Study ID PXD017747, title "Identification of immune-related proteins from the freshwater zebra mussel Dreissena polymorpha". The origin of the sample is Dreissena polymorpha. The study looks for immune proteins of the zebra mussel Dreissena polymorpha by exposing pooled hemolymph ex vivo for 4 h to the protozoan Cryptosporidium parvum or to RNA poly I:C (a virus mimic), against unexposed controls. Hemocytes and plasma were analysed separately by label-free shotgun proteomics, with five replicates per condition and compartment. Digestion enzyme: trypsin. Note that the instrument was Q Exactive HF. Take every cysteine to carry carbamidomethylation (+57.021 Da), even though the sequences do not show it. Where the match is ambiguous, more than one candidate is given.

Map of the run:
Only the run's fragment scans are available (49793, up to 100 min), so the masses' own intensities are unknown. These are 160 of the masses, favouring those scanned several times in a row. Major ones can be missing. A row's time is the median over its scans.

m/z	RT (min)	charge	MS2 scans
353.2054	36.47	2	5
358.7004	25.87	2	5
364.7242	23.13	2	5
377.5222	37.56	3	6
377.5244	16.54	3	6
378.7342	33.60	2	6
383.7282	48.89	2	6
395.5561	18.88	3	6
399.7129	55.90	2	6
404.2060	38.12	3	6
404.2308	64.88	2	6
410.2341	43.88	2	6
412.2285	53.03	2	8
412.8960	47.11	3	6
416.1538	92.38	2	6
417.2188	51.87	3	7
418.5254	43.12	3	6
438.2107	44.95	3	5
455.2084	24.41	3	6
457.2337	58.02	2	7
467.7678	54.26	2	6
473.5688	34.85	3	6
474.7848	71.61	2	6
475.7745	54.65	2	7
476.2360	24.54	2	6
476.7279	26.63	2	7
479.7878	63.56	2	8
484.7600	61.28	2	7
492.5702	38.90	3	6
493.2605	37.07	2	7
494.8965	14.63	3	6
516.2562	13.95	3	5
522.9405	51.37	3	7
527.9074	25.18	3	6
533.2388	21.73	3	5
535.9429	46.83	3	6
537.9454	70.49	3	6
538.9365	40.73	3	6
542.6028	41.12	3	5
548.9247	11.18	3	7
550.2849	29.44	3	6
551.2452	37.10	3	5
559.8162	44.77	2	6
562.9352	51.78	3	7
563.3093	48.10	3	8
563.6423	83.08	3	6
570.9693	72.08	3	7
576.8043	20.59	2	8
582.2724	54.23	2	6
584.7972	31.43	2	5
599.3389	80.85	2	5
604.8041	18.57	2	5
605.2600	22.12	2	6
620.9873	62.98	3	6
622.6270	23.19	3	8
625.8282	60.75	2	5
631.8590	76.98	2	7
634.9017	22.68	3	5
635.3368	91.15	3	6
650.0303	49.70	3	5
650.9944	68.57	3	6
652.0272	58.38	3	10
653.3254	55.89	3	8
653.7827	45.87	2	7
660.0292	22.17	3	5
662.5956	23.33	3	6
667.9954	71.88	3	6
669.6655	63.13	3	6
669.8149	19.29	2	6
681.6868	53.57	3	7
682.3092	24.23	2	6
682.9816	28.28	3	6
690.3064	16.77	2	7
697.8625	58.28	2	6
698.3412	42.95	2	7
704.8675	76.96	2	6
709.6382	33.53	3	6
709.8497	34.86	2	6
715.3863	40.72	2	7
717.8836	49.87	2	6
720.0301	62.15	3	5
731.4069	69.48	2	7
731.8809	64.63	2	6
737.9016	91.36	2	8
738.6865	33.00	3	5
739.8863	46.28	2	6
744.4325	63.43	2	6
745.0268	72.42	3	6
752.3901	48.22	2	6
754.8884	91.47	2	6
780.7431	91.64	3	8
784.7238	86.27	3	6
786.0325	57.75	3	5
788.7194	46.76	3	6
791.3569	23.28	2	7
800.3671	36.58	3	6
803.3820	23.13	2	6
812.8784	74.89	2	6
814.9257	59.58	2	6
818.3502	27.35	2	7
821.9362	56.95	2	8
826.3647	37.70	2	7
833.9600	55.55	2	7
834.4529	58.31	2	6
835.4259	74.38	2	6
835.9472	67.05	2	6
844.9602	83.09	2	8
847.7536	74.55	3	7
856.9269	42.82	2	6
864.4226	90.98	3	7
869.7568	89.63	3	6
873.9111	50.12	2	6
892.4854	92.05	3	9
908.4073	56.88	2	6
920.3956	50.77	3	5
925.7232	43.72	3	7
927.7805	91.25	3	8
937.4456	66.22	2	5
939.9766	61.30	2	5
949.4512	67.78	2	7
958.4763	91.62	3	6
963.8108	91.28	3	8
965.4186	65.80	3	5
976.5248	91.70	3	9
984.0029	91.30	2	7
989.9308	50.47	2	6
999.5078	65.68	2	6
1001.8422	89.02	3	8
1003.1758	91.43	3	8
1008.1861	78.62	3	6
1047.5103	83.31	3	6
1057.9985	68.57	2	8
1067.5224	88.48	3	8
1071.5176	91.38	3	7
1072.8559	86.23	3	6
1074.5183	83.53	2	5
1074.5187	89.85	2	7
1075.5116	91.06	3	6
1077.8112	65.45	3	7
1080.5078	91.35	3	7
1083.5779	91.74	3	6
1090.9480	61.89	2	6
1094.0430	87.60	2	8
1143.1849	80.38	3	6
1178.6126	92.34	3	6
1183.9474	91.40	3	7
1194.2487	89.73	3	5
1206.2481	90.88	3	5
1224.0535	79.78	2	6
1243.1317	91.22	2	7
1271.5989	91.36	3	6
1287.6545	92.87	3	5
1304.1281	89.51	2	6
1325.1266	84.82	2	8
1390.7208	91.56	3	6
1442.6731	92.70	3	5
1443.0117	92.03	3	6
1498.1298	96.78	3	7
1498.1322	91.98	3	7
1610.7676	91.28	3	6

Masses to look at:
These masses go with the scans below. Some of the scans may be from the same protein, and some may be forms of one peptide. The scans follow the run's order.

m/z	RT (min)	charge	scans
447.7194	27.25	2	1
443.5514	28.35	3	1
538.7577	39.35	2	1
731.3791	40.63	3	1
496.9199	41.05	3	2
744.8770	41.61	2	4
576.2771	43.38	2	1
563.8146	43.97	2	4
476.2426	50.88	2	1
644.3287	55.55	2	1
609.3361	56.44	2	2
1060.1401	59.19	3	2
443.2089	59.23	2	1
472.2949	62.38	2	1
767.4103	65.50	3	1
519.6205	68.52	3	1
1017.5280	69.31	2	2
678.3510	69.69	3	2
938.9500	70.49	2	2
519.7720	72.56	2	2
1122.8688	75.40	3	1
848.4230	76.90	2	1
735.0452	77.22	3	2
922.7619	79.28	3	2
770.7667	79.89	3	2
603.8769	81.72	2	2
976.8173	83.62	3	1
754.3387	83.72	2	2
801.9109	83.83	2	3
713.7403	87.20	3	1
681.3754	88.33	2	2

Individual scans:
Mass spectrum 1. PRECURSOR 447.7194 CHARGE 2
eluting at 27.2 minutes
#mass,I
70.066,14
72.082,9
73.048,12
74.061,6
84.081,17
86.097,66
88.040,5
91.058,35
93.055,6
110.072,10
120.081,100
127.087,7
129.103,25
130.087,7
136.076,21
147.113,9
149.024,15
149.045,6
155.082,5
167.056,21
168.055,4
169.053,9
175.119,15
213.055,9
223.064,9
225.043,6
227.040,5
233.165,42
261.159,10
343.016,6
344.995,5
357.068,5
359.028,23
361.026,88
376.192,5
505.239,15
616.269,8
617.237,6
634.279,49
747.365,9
Matched peaks: immonium L/I (86.097); immonium F (120.081); y1 (175.119); a2 (233.165); b2 (261.159); y3 (376.192); y4 (505.239); b5-NH3 (616.269); y5 (634.279); y6 (747.365)
First choice: FLEENSR (confident)
Protein: cystathionine gamma-lyase (DPMN_174791, A0A9D4E7T7)

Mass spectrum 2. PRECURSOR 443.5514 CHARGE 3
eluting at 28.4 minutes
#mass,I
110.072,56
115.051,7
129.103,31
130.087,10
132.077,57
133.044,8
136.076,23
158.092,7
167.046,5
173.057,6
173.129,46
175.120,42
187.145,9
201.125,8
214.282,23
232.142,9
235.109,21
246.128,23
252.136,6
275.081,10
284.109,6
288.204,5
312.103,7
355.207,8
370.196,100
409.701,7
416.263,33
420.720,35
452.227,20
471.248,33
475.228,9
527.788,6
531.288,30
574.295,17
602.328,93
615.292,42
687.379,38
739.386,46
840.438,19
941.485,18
Matched peaks: immonium H (110.072); immonium C(cam) (133.044); y1-NH3 (158.092); y1 (175.120); b2 (275.081); y2 (288.204); y6++ (370.196); y3 (416.263); y7++ (420.720); y8++ (471.248); y9++ (527.788); y4 (531.288); y5 (602.328); y6 (739.386); y7 (840.438); y8 (941.485)
First choice: NCITTHADQLR (confident)
Protein: Uncharacterized protein (DPMN_037661, A0A9D4MBD4)

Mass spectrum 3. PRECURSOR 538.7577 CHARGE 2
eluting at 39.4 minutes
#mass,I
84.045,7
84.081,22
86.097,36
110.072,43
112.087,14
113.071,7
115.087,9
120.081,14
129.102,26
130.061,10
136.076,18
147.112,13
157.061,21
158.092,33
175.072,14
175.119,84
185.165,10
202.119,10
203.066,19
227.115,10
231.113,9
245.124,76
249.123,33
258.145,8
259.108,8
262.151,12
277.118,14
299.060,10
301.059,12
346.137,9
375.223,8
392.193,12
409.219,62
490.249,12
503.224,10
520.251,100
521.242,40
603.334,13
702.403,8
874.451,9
Matched peaks: immonium E-H2O (84.045); immonium K-NH3 (84.081); immonium L/I (86.097); y1-H2O (129.102); y1 (147.112); a2 (175.072); b2 (203.066); y2-H2O (258.145); y3 (375.223); y7++ (409.219); y4 (490.249); y5 (603.334); y6 (702.403); y8 (874.451)
First choice: SDGDVIDVEK (confident)
Protein: Uncharacterized protein (DPMN_037661, A0A9D4MBD4)

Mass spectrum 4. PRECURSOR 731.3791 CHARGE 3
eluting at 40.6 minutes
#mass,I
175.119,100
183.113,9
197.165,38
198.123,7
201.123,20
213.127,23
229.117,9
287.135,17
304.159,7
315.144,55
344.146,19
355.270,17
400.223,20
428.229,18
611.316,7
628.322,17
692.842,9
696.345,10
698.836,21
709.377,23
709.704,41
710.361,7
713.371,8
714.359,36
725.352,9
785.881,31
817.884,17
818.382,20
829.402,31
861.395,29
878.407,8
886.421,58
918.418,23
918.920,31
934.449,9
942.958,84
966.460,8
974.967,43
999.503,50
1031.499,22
Matched peaks: y1 (175.119); b3 (355.270); y13-CH4SO++ (785.881); y13++ (817.884); y13++ isotope (818.382); y14-CH4SO++ (829.402); y14++ (861.395); y15-CH4SO++ (886.421); y15++ (918.418); y15++ isotope (918.920); y16-CH4SO++ (942.958); y16++ (974.967); y17-CH4SO++ (999.503); y17++ (1031.499)
First choice: KLLNSWEVAGTCRPQM(ox)QR at M+2 (leaning); else KLLNSW(ox)EVAGTCRPQMQR at M+2 (doubtful)
The peaks do not settle the modification site.
Protein: VWFD domain-containing protein (DPMN_105036, A0A9D4H8U5), if the peptide is right

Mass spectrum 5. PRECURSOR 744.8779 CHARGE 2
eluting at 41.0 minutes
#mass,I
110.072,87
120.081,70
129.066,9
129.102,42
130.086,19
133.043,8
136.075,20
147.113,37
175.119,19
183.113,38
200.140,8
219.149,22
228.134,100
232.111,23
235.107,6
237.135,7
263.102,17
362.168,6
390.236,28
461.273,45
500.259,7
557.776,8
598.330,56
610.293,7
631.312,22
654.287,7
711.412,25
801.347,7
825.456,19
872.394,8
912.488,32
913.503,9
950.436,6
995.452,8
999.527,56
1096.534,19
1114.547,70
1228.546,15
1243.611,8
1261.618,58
Matched peaks: immonium H (110.072); immonium F (120.081); b2 (129.066); y1-H2O (129.102); y1-NH3 (130.086); y1 (147.113); a3 (200.140); b3 (228.134); int. FD-CO (235.107); int. FD (263.102); int. VFD (362.168); y4 (390.236); y5 (461.273); y10++ (500.259); y11++ (557.776); y6 (598.330); y12++ (631.312); y7 (711.412); y8 (825.456); y9 (912.488); y10 (999.527); y11-H2O (1096.534); y11 (1114.547); y12-H2O (1243.611); y12 (1261.618)
First choice: GAVFDSSNLHAGSVK (confident)
Protein: VWFD domain-containing protein (DPMN_105036, A0A9D4H8U5)

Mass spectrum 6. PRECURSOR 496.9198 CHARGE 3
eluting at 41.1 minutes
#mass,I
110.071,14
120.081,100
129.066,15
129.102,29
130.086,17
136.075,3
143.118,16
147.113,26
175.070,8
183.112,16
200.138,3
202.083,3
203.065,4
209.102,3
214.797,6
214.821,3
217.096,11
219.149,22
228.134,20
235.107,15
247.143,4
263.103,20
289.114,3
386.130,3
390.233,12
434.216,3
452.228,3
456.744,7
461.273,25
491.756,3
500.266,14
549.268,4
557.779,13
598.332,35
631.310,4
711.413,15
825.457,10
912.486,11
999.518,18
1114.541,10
The same neutral mass as scan 5, in a different charge state and at about the same time. Shared peaks include that scan's y7, y8, y9, y10, y10++, y11, y11++ and y12++.
Matched peaks: immonium H (110.071); immonium F (120.081); b2 (129.066); y1-H2O (129.102); y1-NH3 (130.086); y1 (147.113); int. SS (175.070); a3 (200.138); int. SN (202.083); int. DS (203.065); int. HA (209.102); int. VF-CO (219.149); b3 (228.134); int. FD-CO (235.107); int. VF (247.143); int. FD (263.103); int. SSN (289.114); y4 (390.233); int. SNLH (452.228); y9++ (456.744); y5 (461.273); y10-NH3++ (491.756); y10++ (500.266); y11-NH3++ (549.268); y11++ (557.779); y6 (598.332); y12++ (631.310); y7 (711.413); y8 (825.457); y9 (912.486); y10 (999.518); y11 (1114.541)
First choice: GAVFDSSNLHAGSVK (confident)
Protein: VWFD domain-containing protein (DPMN_105036, A0A9D4H8U5)

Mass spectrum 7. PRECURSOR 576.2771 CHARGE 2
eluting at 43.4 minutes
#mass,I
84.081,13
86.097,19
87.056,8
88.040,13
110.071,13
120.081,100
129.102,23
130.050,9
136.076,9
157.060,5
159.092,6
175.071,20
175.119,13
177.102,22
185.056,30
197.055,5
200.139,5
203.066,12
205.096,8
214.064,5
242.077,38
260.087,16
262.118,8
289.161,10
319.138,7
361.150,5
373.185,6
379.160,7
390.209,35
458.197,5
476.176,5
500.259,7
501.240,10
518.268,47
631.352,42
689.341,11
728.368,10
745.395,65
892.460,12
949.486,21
Matched peaks: immonium L/I (86.097); immonium N (87.056); a1 (88.040); immonium F (120.081); a2 (175.071); y1 (175.119); int. GF-CO (177.102); b2-H2O (185.056); b2 (203.066); int. GF (205.096); b3-H2O (242.077); b3 (260.087); int. FN (262.118); y2 (289.161); int. GFN (319.138); y3-NH3 (373.185); y3 (390.209); y4-H2O (500.259); y4-NH3 (501.240); y4 (518.268); y5 (631.352); y6-NH3 (728.368); y6 (745.395); y7 (892.460); y8 (949.486)
First choice: DSGFNLQTNR (confident)
Protein: VWFD domain-containing protein (DPMN_105036, A0A9D4H8U5)

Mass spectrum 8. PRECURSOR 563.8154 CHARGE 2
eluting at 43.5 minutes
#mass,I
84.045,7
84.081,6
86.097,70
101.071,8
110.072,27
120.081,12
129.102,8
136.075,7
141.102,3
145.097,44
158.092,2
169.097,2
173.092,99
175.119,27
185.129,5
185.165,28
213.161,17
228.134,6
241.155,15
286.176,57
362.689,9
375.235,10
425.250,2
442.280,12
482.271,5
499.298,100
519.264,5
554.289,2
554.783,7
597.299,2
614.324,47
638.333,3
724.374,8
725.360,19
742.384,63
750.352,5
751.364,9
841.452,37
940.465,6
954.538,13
Matched peaks: immonium Q-NH3 (84.045); immonium L/I (86.097); immonium Q (101.071); y1-NH3 (158.092); y1 (175.119); a2 (185.165); b2 (213.161); int. LTA (286.176); y6-H2O++ (362.689); b6-NH3 (597.299); b6 (614.324); b7-H2O (724.374); b7-NH3 (725.360); b7 (742.384)
First choice: VLTADNQIPR (doubtful)
Protein: Uncharacterized protein (DPMN_153893, A0A9D4FK53), if the peptide is right

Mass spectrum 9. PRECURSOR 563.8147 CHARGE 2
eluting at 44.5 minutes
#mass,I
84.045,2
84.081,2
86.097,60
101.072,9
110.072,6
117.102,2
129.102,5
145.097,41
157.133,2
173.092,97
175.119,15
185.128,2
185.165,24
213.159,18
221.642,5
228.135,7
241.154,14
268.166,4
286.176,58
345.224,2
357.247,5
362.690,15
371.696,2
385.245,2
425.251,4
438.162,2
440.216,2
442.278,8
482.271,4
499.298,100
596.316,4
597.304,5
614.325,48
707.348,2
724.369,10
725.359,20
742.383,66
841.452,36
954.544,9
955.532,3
Matched peaks: immonium Q-NH3 (84.045); immonium L/I (86.097); immonium Q (101.072); y1 (175.119); a2 (185.165); b2 (213.159); int. LTA-H2O (268.166); int. LTA (286.176); a4 (357.247); y6-H2O++ (362.690); y6++ (371.696); b4 (385.245); b6 (614.325); b7-H2O (724.369); b7-NH3 (725.359); b7 (742.383)
First choice: VLTADNQIPR (doubtful)
Protein: Uncharacterized protein (DPMN_153893, A0A9D4FK53), if the peptide is right

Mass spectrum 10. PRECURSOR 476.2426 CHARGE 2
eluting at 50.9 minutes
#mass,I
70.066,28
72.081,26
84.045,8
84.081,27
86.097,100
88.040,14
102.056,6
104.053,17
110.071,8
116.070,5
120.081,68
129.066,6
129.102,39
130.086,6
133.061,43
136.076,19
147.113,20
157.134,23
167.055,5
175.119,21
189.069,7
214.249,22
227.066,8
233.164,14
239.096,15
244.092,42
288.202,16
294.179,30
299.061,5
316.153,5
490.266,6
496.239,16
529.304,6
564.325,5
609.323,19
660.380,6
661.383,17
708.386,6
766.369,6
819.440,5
Matched peaks: immonium V (72.081); immonium Q-NH3 (84.045); immonium K-NH3 (84.081); immonium L/I (86.097); a1 (88.040); immonium F (120.081); y1-H2O (129.102); y1-NH3 (130.086); y1 (147.113); b2-NH3 (227.066); b2 (244.092); y2 (294.179); y4 (496.239); y5 (609.323); y6 (708.386)
First choice: DQVLSDFK (confident)
Protein: VWFD domain-containing protein (DPMN_105036, A0A9D4H8U5)

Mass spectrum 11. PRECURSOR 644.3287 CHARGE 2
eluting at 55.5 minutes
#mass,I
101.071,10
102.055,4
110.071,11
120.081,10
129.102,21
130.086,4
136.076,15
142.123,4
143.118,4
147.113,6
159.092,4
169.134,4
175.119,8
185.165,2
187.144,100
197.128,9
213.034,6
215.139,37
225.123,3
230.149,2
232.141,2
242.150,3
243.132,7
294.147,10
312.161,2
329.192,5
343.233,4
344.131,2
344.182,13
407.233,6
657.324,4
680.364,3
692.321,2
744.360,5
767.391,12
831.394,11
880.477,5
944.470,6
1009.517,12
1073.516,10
Matched peaks: immonium E (102.055); y1-H2O (129.102); y1-NH3 (130.086); immonium Y (136.076); y1 (147.113); a2 (187.144); b2-H2O (197.128); b2 (215.139); int. IE-H2O (225.123); y2-CH4SO (230.149); int. IE (243.132); y2 (294.147); y3-CH4SO (343.233); b3 (344.182); y3 (407.233); y5 (657.324); y6-CH4SO (680.364); y6 (744.360); y7-CH4SO (767.391); y7 (831.394); y8-CH4SO (880.477); y8 (944.470); y9-CH4SO (1009.517); y9 (1073.516)
First choice: TIEISSSYLM(ox)K (confident)
Protein: VWFD domain-containing protein (DPMN_105036, A0A9D4H8U5)

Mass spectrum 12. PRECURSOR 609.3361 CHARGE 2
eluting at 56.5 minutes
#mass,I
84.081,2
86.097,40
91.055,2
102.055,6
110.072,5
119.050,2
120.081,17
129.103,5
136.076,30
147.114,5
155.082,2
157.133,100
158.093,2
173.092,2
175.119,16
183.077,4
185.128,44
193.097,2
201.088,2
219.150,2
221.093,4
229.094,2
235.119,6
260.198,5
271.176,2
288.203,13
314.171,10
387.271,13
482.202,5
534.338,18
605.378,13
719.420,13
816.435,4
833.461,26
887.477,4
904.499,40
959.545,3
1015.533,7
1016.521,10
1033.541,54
Matched peaks: immonium L/I (86.097); immonium E (102.055); immonium F (120.081); a2 (157.133); y1-NH3 (158.093); int. EA-CO (173.092); y1 (175.119); int. EA-H2O (183.077); b2 (185.128); int. EA (201.088); int. NN (229.094); y2-NH3 (271.176); y2 (288.203); b3 (314.171); y3 (387.271); y4 (534.338); y5 (605.378); y6 (719.420); y7-NH3 (816.435); y7 (833.461); y8-NH3 (887.477); y8 (904.499); y9-H2O (1015.533); y9-NH3 (1016.521); y9 (1033.541)
First choice: AIEANNAFVIR (confident)
Protein: VWFD domain-containing protein (DPMN_105036, A0A9D4H8U5)

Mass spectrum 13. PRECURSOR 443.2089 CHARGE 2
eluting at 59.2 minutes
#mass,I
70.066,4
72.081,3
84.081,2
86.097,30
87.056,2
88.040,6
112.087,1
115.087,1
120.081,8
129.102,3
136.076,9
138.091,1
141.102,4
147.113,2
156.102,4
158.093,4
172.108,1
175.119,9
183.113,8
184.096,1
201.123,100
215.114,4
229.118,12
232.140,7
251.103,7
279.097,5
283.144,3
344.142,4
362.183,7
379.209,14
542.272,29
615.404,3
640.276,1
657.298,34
Matched peaks: immonium L/I (86.097); a1 (88.040); immonium R-NH3 (112.087); immonium F (120.081); immonium Y (136.076); y1-NH3 (158.093); y1 (175.119); a2 (201.123); y2-NH3 (215.114); b2 (229.118); y2 (232.140); int. DY-CO (251.103); int. DY (279.097); b3 (344.142); y3-NH3 (362.183); y3 (379.209); y4 (542.272); y5-NH3 (640.276); y5 (657.298)
First choice: DLDYFGR (confident)
Protein: SHSP domain-containing protein (DPMN_089062, A0A9D4KV85)

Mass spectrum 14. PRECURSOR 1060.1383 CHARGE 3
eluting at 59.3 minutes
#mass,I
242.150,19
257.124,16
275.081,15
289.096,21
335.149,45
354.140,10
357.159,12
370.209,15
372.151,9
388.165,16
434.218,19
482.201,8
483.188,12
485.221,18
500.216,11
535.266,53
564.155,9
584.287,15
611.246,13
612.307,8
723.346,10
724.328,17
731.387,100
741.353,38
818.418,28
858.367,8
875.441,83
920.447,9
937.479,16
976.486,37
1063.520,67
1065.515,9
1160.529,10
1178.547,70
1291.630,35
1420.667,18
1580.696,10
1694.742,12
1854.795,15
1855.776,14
Matched peaks: b2 (242.150); int. QQ (257.124); int. CN (275.081); int. CQ (289.096); y2 (335.149); int. QNE-H2O (354.140); int. PVC (357.159); b3 (370.209); int. QNE (372.151); int. VCQ (388.165); y3 (434.218); int. PVCQ (485.221); y4 (535.266); int. CNCE (564.155); int. PVCQV (584.287); b5 (612.307); b6-H2O (723.346); b6-NH3 (724.328); y6 (731.387); b6 (741.353); y7 (818.418); y8 (875.441); b8-NH3 (920.447); b8 (937.479); y9 (976.486); y10 (1063.520); y11-H2O (1160.529); y11 (1178.547); y12 (1291.630); y13 (1420.667); y14 (1580.696); y15 (1694.742)
First choice: LQQQNEPVCQVCNCELDSTGSPVTVCR (confident)
Protein: VWFD domain-containing protein (DPMN_105036, A0A9D4H8U5)

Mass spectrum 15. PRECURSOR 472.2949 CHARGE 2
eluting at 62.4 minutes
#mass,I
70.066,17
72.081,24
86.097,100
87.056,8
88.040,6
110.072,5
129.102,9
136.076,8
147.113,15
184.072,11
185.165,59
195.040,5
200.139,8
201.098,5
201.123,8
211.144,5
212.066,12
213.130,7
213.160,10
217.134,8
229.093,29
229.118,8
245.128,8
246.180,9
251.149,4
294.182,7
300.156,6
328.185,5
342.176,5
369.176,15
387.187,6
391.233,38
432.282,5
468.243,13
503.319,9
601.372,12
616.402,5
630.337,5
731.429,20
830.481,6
Matched peaks: immonium V (72.081); immonium L/I (86.097); immonium D (88.040); y1-H2O (129.102); y1 (147.113); a2 (185.165); int. DI-CO (201.123); b2 (213.160); int. DI (229.118); y2 (246.180); int. DIA (300.156); b3 (328.185); int. DIAS (387.187); y4 (432.282); y5 (503.319); y6 (616.402); y7 (731.429)
First choice: LVDIASVVK (confident)
Protein: cystathionine gamma-lyase (DPMN_174791, A0A9D4E7T7)

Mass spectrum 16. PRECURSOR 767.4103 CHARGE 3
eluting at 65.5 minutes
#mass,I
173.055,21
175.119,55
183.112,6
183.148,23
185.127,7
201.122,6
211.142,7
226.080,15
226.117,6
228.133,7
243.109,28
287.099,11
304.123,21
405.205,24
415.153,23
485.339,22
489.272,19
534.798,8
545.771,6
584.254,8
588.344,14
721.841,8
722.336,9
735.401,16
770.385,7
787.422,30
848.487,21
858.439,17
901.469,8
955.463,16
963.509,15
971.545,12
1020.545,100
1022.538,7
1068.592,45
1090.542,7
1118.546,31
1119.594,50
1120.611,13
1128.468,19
Matched peaks: b2 (185.127); y4 (485.339); y9++ (534.798); b14-NH3++ (770.385); y8 (971.545); y9 (1068.592); a10 (1090.542); b10 (1118.546)
First choice: LAMFVHAQGYIPIDEEPIKK at M+1 (fairly confident)
Protein: Uncharacterized protein (DPMN_037661, A0A9D4MBD4)

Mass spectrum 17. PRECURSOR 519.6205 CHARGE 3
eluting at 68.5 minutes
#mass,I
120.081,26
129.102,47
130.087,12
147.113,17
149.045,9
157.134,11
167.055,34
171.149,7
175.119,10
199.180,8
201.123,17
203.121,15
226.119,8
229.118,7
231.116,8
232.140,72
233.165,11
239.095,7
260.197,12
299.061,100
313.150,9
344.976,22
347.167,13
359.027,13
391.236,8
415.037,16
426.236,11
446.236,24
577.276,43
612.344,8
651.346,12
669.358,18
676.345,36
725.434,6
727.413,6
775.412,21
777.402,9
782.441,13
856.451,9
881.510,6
Matched peaks: y1 (175.119); a2 (201.123); b2 (229.118); y2 (232.140); int. PQS (313.150); y3 (347.167); int. PQSI (426.236); y4 (446.236); y5 (577.276); b6-H2O (651.346); b6 (669.358); y6 (676.345); y7 (775.412); b7 (782.441); b8 (881.510)
First choice: DLKPQSIVVMVDGR (confident)
Protein: VWFD domain-containing protein (DPMN_105036, A0A9D4H8U5)

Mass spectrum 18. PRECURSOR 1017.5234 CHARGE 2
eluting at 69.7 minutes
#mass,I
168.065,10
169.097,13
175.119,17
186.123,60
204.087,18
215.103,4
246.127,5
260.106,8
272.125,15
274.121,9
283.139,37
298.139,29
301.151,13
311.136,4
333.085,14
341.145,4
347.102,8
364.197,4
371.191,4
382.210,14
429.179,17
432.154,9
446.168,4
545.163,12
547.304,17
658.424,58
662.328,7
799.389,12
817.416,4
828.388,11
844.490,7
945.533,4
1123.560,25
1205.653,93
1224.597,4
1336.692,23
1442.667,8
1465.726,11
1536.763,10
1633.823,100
Matched peaks: int. PA (169.097); y1 (175.119); int. GK (186.123); b2 (215.103); b3 (272.125); int. PAE (298.139); int. DGK (301.151); b4-H2O (382.210); int. PAEM (429.179); y6 (658.424); y15++ (817.416); b8 (828.388); y8 (844.490); y9 (945.533); y11 (1205.653); y12 (1336.692); y13 (1465.726); y14 (1536.763); y15 (1633.823)
First choice: VDGKPAEMPYTADGLSILR at M+1 (confident)
Protein: VWFD domain-containing protein (DPMN_105036, A0A9D4H8U5)

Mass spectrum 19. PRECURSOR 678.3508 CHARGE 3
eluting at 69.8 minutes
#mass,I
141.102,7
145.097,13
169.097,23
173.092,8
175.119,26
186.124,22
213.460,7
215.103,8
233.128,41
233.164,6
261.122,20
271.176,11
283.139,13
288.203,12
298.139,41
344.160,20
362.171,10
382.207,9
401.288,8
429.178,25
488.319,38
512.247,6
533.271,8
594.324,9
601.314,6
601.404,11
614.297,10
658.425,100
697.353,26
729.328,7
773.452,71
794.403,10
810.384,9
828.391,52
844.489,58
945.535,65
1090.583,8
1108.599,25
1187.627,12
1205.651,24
Matched peaks: int. PA-CO (141.102); int. TA-CO (145.097); int. PA (169.097); int. TA (173.092); y1 (175.119); int. GK (186.124); b2 (215.103); int. PY-CO (233.128); int. PY (261.122); y2-NH3 (271.176); y2 (288.203); int. PAE (298.139); int. PYT-H2O (344.160); int. PYT (362.171); b4-H2O (382.207); y3 (401.288); int. PAEM (429.178); y4 (488.319); y11-H2O++ (594.324); y5 (601.404); y6 (658.425); b7 (697.353); y7 (773.452); b8-H2O (810.384); b8 (828.391); y8 (844.489); y9 (945.535); y10-H2O (1090.583); y10 (1108.599); y11 (1205.651)
First choice: VDGKPAEMPYTADGLSILR (confident)
Protein: VWFD domain-containing protein (DPMN_105036, A0A9D4H8U5)

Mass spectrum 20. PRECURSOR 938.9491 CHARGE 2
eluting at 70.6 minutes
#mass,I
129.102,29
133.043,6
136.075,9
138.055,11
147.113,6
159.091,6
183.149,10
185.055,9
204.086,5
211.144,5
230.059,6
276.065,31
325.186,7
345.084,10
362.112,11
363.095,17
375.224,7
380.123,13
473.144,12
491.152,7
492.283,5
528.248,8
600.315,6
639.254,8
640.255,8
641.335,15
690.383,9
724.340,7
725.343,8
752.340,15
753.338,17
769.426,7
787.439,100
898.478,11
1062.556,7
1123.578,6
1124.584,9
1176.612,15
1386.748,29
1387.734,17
Matched peaks: y1-H2O (129.102); a1 (133.043); y1 (147.113); int. PI-CO (183.149); int. PI (211.144); b2 (276.065); int. PIN (325.186); b3-H2O (345.084); b3 (363.095); b4-H2O (473.144); b4 (491.152); y4 (492.283); int. PPTTM (528.248); int. PINFQ (600.315); int. PPTTMI (641.335); y6 (690.383); y7-H2O (769.426); y7 (787.439); y8-NH3 (898.478); y9 (1062.556); y10 (1176.612); y12 (1386.748)
First choice: CDSQPINFQPPTTMIK (confident)
Protein: VWFD domain-containing protein (DPMN_105036, A0A9D4H8U5)

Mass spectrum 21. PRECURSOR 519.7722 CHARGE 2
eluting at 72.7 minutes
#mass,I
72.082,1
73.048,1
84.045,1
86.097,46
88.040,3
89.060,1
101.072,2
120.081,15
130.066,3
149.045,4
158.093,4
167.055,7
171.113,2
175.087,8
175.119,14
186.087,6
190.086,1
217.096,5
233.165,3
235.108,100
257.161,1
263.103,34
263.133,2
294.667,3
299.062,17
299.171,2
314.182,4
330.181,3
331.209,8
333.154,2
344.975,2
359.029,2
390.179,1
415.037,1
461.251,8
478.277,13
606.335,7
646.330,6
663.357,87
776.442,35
Matched peaks: immonium V (72.082); immonium Q-NH3 (84.045); immonium L/I (86.097); a1 (88.040); immonium Q (101.072); immonium F (120.081); y1-NH3 (158.093); int. IG (171.113); y1 (175.119); int. GQ (186.087); a2 (235.108); y2-NH3 (257.161); b2 (263.103); int. IGQ (299.171); y3-NH3 (314.182); y3 (331.209); int. GQF (333.154); int. GQFG (390.179); y4-NH3 (461.251); y4 (478.277); y5 (606.335); y6-NH3 (646.330); y6 (663.357); y7 (776.442)
First choice: DFIGQFGVR (confident)
Protein: VWFD domain-containing protein (DPMN_105036, A0A9D4H8U5)

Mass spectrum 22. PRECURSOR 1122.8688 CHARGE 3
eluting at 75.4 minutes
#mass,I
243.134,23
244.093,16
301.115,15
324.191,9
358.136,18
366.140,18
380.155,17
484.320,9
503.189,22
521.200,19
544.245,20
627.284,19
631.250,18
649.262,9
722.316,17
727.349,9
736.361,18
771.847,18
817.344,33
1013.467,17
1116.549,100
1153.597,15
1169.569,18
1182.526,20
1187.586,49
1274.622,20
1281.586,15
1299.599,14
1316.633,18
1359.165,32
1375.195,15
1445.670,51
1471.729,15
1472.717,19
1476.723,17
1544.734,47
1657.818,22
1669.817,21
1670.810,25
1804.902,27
Matched peaks: int. DQ (244.093); int. GDQ (301.115); int. GGDQ (358.136); b6-H2O (503.189); b6 (521.200); int. PVTMD (544.245); b7-H2O (631.250); b7 (649.262); b9 (817.344); b11 (1013.467); y9 (1116.549); y10-H2O (1169.569); y10 (1187.586); y22++ (1274.622); y11-NH3 (1299.599); y11 (1316.633); y12 (1445.670); y13 (1544.734); y14 (1657.818); y15 (1804.902)
First choice: YGAGGDQPAPVTMDTVFIVEEAPCNKNIQDK at M+2 (fairly confident)
Protein: VWFD domain-containing protein (DPMN_105036, A0A9D4H8U5)

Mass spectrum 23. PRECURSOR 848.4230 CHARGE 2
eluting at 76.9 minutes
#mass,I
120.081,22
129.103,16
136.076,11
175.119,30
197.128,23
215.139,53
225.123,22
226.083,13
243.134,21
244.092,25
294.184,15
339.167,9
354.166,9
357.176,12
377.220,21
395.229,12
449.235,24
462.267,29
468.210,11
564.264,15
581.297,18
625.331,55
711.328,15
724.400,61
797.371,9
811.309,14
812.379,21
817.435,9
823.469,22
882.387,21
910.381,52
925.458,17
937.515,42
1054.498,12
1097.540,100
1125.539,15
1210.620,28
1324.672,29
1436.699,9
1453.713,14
Matched peaks: immonium Y (136.076); y1 (175.119); a2 (215.139); b2-H2O (225.123); int. EN-H2O (226.083); b2 (243.134); int. EN (244.092); int. LEN-H2O (339.167); b3-H2O (354.166); int. LEN (357.176); y4 (462.267); b4-H2O (468.210); b5-H2O (581.297); y5 (625.331); y6 (724.400); y7 (823.469); y8 (937.515); y9 (1097.540); y10 (1210.620); y11 (1324.672); y12 (1453.713)
First choice: ELENLCNVVYSSIR (confident)
Protein: Uncharacterized protein (DPMN_037661, A0A9D4MBD4)

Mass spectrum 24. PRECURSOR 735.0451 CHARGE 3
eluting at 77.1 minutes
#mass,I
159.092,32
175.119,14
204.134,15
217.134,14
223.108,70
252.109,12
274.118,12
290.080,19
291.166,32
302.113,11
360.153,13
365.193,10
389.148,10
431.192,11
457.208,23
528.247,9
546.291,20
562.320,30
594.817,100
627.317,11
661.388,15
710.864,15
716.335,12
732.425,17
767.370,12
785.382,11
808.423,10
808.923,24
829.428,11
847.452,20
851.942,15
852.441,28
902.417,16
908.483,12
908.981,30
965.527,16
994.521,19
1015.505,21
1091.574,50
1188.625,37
Matched peaks: immonium W (159.092); y2 (204.134); b2 (274.118); y3 (291.166); int. DW (302.113); int. PFD (360.153); int. PFDA (431.192); int. PPFD (457.208); int. PPFDA (528.247); y11++ (546.291); y6 (562.320); y12++ (594.817); int. PPFDAV (627.317); y7 (661.388); b6 (716.335); y8 (732.425); y9 (847.452); b7 (902.417); y10 (994.521); b8 (1015.505); y11 (1091.574); y12 (1188.625)
First choice: WSAQKDWIPPFDAVGTISGK (confident)
Protein: VWFD domain-containing protein (DPMN_105036, A0A9D4H8U5)

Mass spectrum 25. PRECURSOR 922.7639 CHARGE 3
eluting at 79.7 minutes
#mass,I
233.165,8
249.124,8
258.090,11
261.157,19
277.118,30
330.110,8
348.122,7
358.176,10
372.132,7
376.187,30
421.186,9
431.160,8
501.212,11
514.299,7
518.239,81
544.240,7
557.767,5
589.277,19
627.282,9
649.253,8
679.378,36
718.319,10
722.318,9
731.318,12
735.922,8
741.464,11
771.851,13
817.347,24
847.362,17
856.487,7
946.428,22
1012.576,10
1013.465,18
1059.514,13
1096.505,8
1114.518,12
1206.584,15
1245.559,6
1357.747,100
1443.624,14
Matched peaks: int. PC (258.090); y2 (261.157); int. TMD-H2O (330.110); int. TMD (348.122); int. PCN (372.132); y3 (421.186); y4-NH3 (501.212); y4 (518.239); int. PVTMD (544.240); y5 (589.277); b7 (649.253); y6 (718.319); b9 (817.347); y7 (847.362); y8 (946.428); b11 (1013.465); y9 (1059.514); b12-H2O (1096.505); b12 (1114.518); y10 (1206.584); b13 (1245.559); b15-H2O (1443.624)
First choice: YGAGGDQPAPVTMDTVFIVEEAPCNK (confident)
Protein: VWFD domain-containing protein (DPMN_105036, A0A9D4H8U5)

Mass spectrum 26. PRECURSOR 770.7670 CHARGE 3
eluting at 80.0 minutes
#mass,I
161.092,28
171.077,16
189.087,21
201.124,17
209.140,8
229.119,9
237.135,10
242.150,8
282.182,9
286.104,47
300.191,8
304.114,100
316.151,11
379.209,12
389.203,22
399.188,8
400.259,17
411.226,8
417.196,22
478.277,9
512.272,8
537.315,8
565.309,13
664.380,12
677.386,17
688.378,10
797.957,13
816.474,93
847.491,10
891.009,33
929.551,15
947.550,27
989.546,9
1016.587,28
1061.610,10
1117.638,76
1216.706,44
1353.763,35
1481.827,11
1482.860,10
Matched peaks: a2 (161.092); b2-H2O (171.077); b2 (189.087); int. LS (201.124); int. HV-CO (209.140); int. DL (229.119); int. HV (237.135); int. LQ (242.150); int. LSV-H2O (282.182); b3-H2O (286.104); int. LSV (300.191); b3 (304.114); int. SDL (316.151); int. LQH (379.209); a4 (389.203); b4-H2O (399.188); y4 (400.259); b4 (417.196); int. VLQH (478.277); b5-H2O (512.272); y12++ (677.386); y14++ (797.957); y7 (816.474); y15++ (847.491); y16++ (891.009); y8 (929.551); y17++ (947.550); y9 (1016.587); y19++ (1061.610); y10 (1117.638); y11 (1216.706); y12 (1353.763); y13 (1481.827)
First choice: TSDLLSVLQHVTSLPYRPGVK (confident)
Protein: VWFD domain-containing protein (DPMN_105036, A0A9D4H8U5)

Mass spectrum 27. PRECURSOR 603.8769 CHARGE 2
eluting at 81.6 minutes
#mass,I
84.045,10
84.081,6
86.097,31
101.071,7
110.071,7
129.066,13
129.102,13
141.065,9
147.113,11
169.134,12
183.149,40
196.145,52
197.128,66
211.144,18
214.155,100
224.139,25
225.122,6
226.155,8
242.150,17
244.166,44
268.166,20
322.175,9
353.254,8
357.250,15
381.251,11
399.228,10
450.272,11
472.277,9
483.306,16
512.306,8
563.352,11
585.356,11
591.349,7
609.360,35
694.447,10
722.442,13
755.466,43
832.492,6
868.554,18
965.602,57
Matched peaks: immonium Q-NH3 (84.045); immonium K-NH3 (84.081); immonium L/I (86.097); a1 (101.071); y1-H2O (129.102); y1 (147.113); int. LP-CO (183.149); int. LP (211.144); a2 (214.155); b2-H2O (224.139); b2-NH3 (225.122); y2-H2O (226.155); b2 (242.150); y2 (244.166); int. PLG (268.166); b3-NH3 (322.175); y3 (357.250); int. LPLG (381.251); y4 (472.277); y9++ (483.306); y5 (585.356); int. PLGLLD (609.360); y7 (755.466); b8-H2O (832.492); y8 (868.554); y9 (965.602)
First choice: QLPLGLLDLPK (confident)
Protein: VWFD domain-containing protein (DPMN_105036, A0A9D4H8U5)

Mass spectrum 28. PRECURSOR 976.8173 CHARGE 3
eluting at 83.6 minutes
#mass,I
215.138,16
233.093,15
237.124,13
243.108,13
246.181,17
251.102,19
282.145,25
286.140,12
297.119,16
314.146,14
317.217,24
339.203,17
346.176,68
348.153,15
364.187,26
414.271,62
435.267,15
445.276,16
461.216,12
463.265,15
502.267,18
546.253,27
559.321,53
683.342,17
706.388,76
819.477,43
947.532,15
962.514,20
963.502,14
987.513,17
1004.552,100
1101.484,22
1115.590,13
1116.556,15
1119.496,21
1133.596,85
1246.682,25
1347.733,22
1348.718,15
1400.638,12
Matched peaks: int. TI (215.138); b2-H2O (233.093); int. NQ (243.108); y2 (246.181); b2 (251.102); int. NQA (314.146); y3 (317.217); b3-H2O (346.176); b3 (364.187); y4 (445.276); int. FNQA (461.216); b5-H2O (502.267); y5 (559.321); b6 (683.342); y6 (706.388); y7 (819.477); y8 (947.532); y9-NH3 (987.513); y9 (1004.552); b10-H2O (1101.484); y10-H2O (1115.590); y10-NH3 (1116.556); b10 (1119.496); y10 (1133.596); y11 (1246.682); y12 (1347.733); b13-H2O (1400.638)
First choice: YSLVGYYDGTPTTYTIEGQLFNQAVK (confident)
Protein: VWFD domain-containing protein (DPMN_105036, A0A9D4H8U5)

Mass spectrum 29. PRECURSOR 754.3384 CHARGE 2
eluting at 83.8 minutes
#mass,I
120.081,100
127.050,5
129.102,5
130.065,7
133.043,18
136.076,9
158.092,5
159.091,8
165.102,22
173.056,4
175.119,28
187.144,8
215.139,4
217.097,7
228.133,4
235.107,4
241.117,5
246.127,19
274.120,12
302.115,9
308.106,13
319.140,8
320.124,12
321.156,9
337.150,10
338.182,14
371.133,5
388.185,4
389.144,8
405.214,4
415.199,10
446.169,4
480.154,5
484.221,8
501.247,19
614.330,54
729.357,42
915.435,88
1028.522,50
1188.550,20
Matched peaks: immonium F (120.081); immonium C(cam) (133.043); immonium Y (136.076); y1-NH3 (158.092); immonium W (159.091); b2 (173.056); y1 (175.119); int. CL-CO (246.127); int. CL (274.120); b3-H2O (302.115); int. FC (308.106); b3 (320.124); y2-NH3 (321.156); y2 (338.182); int. LWD (415.199); b4 (480.154); y3-NH3 (484.221); y3 (501.247); y4 (614.330); y5 (729.357); y6 (915.435); y7 (1028.522); y8 (1188.550)
First choice: GDFCLWDLYYR (confident)
Protein: VWFD domain-containing protein (DPMN_105036, A0A9D4H8U5)

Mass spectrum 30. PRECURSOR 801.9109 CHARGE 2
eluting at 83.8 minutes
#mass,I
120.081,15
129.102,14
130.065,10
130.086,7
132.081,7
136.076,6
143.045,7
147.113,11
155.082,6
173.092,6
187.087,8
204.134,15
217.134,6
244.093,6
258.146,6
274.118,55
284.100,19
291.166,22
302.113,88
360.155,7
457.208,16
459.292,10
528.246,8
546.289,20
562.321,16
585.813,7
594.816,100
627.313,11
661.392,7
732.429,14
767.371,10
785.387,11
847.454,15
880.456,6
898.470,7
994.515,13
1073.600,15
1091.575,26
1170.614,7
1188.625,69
Compared with scan 24, the neutral mass is about 600.31 Da lighter. Recurring here: that scan's y7, y8, y9, y10, y11, y11++, y12 and y12++. Moved by the same mass: scan 24's b7 to 302.113 (b2 here).
Matched peaks: immonium F (120.081); y1-H2O (129.102); y1-NH3 (130.086); y1 (147.113); y2 (204.134); int. VGT (258.146); a2 (274.118); b2-H2O (284.100); y3 (291.166); b2 (302.113); int. PFD (360.155); int. PPFD (457.208); int. PPFDA (528.246); y11++ (546.289); y6 (562.321); y12-H2O++ (585.813); y12++ (594.816); int. PPFDAV (627.313); y7 (661.392); y8 (732.429); y9 (847.454); y10 (994.515); y11 (1091.575); y12-H2O (1170.614); y12 (1188.625)
First choice: DWIPPFDAVGTISGK (confident)
Protein: VWFD domain-containing protein (DPMN_105036, A0A9D4H8U5)

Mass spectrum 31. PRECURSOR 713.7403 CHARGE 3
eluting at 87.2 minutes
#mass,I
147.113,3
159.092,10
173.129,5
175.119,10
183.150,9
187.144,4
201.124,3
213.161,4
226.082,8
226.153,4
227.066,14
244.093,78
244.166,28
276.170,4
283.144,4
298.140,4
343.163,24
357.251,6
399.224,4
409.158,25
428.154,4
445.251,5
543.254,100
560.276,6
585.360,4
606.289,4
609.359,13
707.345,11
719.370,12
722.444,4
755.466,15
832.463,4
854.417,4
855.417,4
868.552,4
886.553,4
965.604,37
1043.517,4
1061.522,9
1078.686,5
Relative to scan 27, this peptide measures about 932.46 Da heavier. The peaks in common include scan 27's y1, y2, y3, y5, y7, y8 and y9.
Matched peaks: y1 (147.113); int. LS-CO (173.129); int. LS (201.124); int. VL (213.161); b2-H2O (226.082); y2-H2O (226.153); b2-NH3 (227.066); b2 (244.093); y2 (244.166); int. FK (276.170); b3 (343.163); y3 (357.251); int. GLLD (399.224); y5 (585.360); int. PLGLLD (609.359); y7 (755.466); y8 (868.552); y9 (965.604); b9-H2O (1043.517); b9 (1061.522); y10 (1078.686)
First choice: DQVLSDFKQLPLGLLDLPK (confident)
Protein: VWFD domain-containing protein (DPMN_105036, A0A9D4H8U5)

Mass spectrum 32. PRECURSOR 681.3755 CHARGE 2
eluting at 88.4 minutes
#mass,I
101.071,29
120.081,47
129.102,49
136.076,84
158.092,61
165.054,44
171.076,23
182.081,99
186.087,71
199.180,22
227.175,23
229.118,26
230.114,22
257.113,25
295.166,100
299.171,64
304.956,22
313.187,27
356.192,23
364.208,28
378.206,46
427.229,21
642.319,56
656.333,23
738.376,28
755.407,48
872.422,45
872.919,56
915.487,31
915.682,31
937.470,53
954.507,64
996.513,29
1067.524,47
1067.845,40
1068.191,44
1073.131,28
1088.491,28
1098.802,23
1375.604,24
Matched peaks: immonium Q (101.071); immonium Y (136.076); a2 (158.092); y1 (182.081); b2 (186.087); int. LL-CO (199.180); int. LL (227.175); int. TQ (230.114); y2 (295.166); b3 (299.171); int. IQA (313.187); int. QNI (356.192); int. NIQA (427.229); b6 (642.319); b7-NH3 (738.376); b7 (755.407); b9-NH3 (937.470); b9 (954.507)
First choice: NALTQNIQALLY (confident)
Protein: VWFD domain-containing protein (DPMN_105036, A0A9D4H8U5)

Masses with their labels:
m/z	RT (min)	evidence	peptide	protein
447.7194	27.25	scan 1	FLEENSR	cystathionine gamma-lyase (A0A9D4E7T7)
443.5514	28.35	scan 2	NCITTHADQLR	Uncharacterized protein (A0A9D4MBD4)
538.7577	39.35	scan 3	SDGDVIDVEK	Uncharacterized protein (A0A9D4MBD4)
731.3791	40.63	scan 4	KLLNSWEVAGTCRPQM(ox)QR at M+2 (uncertain)	VWFD domain-containing protein (A0A9D4H8U5), if the peptide is right
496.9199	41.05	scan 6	GAVFDSSNLHAGSVK	VWFD domain-containing protein (A0A9D4H8U5)
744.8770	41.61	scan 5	GAVFDSSNLHAGSVK	VWFD domain-containing protein (A0A9D4H8U5)
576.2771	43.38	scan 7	DSGFNLQTNR	VWFD domain-containing protein (A0A9D4H8U5)
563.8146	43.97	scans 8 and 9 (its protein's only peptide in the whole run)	VLTADNQIPR (only a guess)	Uncharacterized protein (A0A9D4FK53), if the peptide is right (rests on one peptide)
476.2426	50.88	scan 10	DQVLSDFK	VWFD domain-containing protein (A0A9D4H8U5)
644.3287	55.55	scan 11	TIEISSSYLM(ox)K	VWFD domain-containing protein (A0A9D4H8U5)
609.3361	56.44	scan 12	AIEANNAFVIR	VWFD domain-containing protein (A0A9D4H8U5)
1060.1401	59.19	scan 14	LQQQNEPVCQVCNCELDSTGSPVTVCR	VWFD domain-containing protein (A0A9D4H8U5)
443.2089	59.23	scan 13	DLDYFGR	SHSP domain-containing protein (A0A9D4KV85)
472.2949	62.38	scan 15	LVDIASVVK	cystathionine gamma-lyase (A0A9D4E7T7)
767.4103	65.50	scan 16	LAMFVHAQGYIPIDEEPIKK at M+1	Uncharacterized protein (A0A9D4MBD4)
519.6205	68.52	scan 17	DLKPQSIVVMVDGR	VWFD domain-containing protein (A0A9D4H8U5)
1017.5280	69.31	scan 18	VDGKPAEMPYTADGLSILR at M+1	VWFD domain-containing protein (A0A9D4H8U5)
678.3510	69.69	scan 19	VDGKPAEMPYTADGLSILR	VWFD domain-containing protein (A0A9D4H8U5)
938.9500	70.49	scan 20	CDSQPINFQPPTTMIK	VWFD domain-containing protein (A0A9D4H8U5)
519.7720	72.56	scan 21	DFIGQFGVR	VWFD domain-containing protein (A0A9D4H8U5)
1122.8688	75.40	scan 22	YGAGGDQPAPVTMDTVFIVEEAPCNKNIQDK at M+2	VWFD domain-containing protein (A0A9D4H8U5)
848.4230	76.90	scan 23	ELENLCNVVYSSIR	Uncharacterized protein (A0A9D4MBD4)
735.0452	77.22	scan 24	WSAQKDWIPPFDAVGTISGK	VWFD domain-containing protein (A0A9D4H8U5)
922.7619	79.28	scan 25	YGAGGDQPAPVTMDTVFIVEEAPCNK	VWFD domain-containing protein (A0A9D4H8U5)
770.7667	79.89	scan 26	TSDLLSVLQHVTSLPYRPGVK	VWFD domain-containing protein (A0A9D4H8U5)
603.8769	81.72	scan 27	QLPLGLLDLPK	VWFD domain-containing protein (A0A9D4H8U5)
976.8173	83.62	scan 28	YSLVGYYDGTPTTYTIEGQLFNQAVK	VWFD domain-containing protein (A0A9D4H8U5)
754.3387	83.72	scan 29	GDFCLWDLYYR	VWFD domain-containing protein (A0A9D4H8U5)
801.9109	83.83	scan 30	DWIPPFDAVGTISGK	VWFD domain-containing protein (A0A9D4H8U5)
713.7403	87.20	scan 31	DQVLSDFKQLPLGLLDLPK	VWFD domain-containing protein (A0A9D4H8U5)
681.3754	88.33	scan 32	NALTQNIQALLY	VWFD domain-containing protein (A0A9D4H8U5)

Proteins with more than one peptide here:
- Scans 1 and 15: 2 peptides of cystathionine gamma-lyase (DPMN_174791, A0A9D4E7T7). These scans cover residues 158-166 and 273-279 of its 395 residues.
- Scans 2, 3, 16 and 23: 4 peptides of Uncharacterized protein (DPMN_037661, A0A9D4MBD4). These scans cover residues 42-55, 83-92, 134-144 and 175-194 of its 352 residues.
- Scans 5, 6, 7, 10, 11, 12, 14, 17, 18, 19, 20, 21, 22, 24, 25, 26, 27, 28, 29, 30, 31 and 32: 20 peptides of VWFD domain-containing protein (DPMN_105036, A0A9D4H8U5). These scans cover residues 1041-1051, 1259-1277, 1329-1339, 1345-1364, 1406-1449, 1617-1647, 1669-1694, 1711-1731, 1769-1778, 1822-1836, 1840-1875, 1877-1892 and 1899-1910 of its 1910 residues. Scan 4 may belong here too.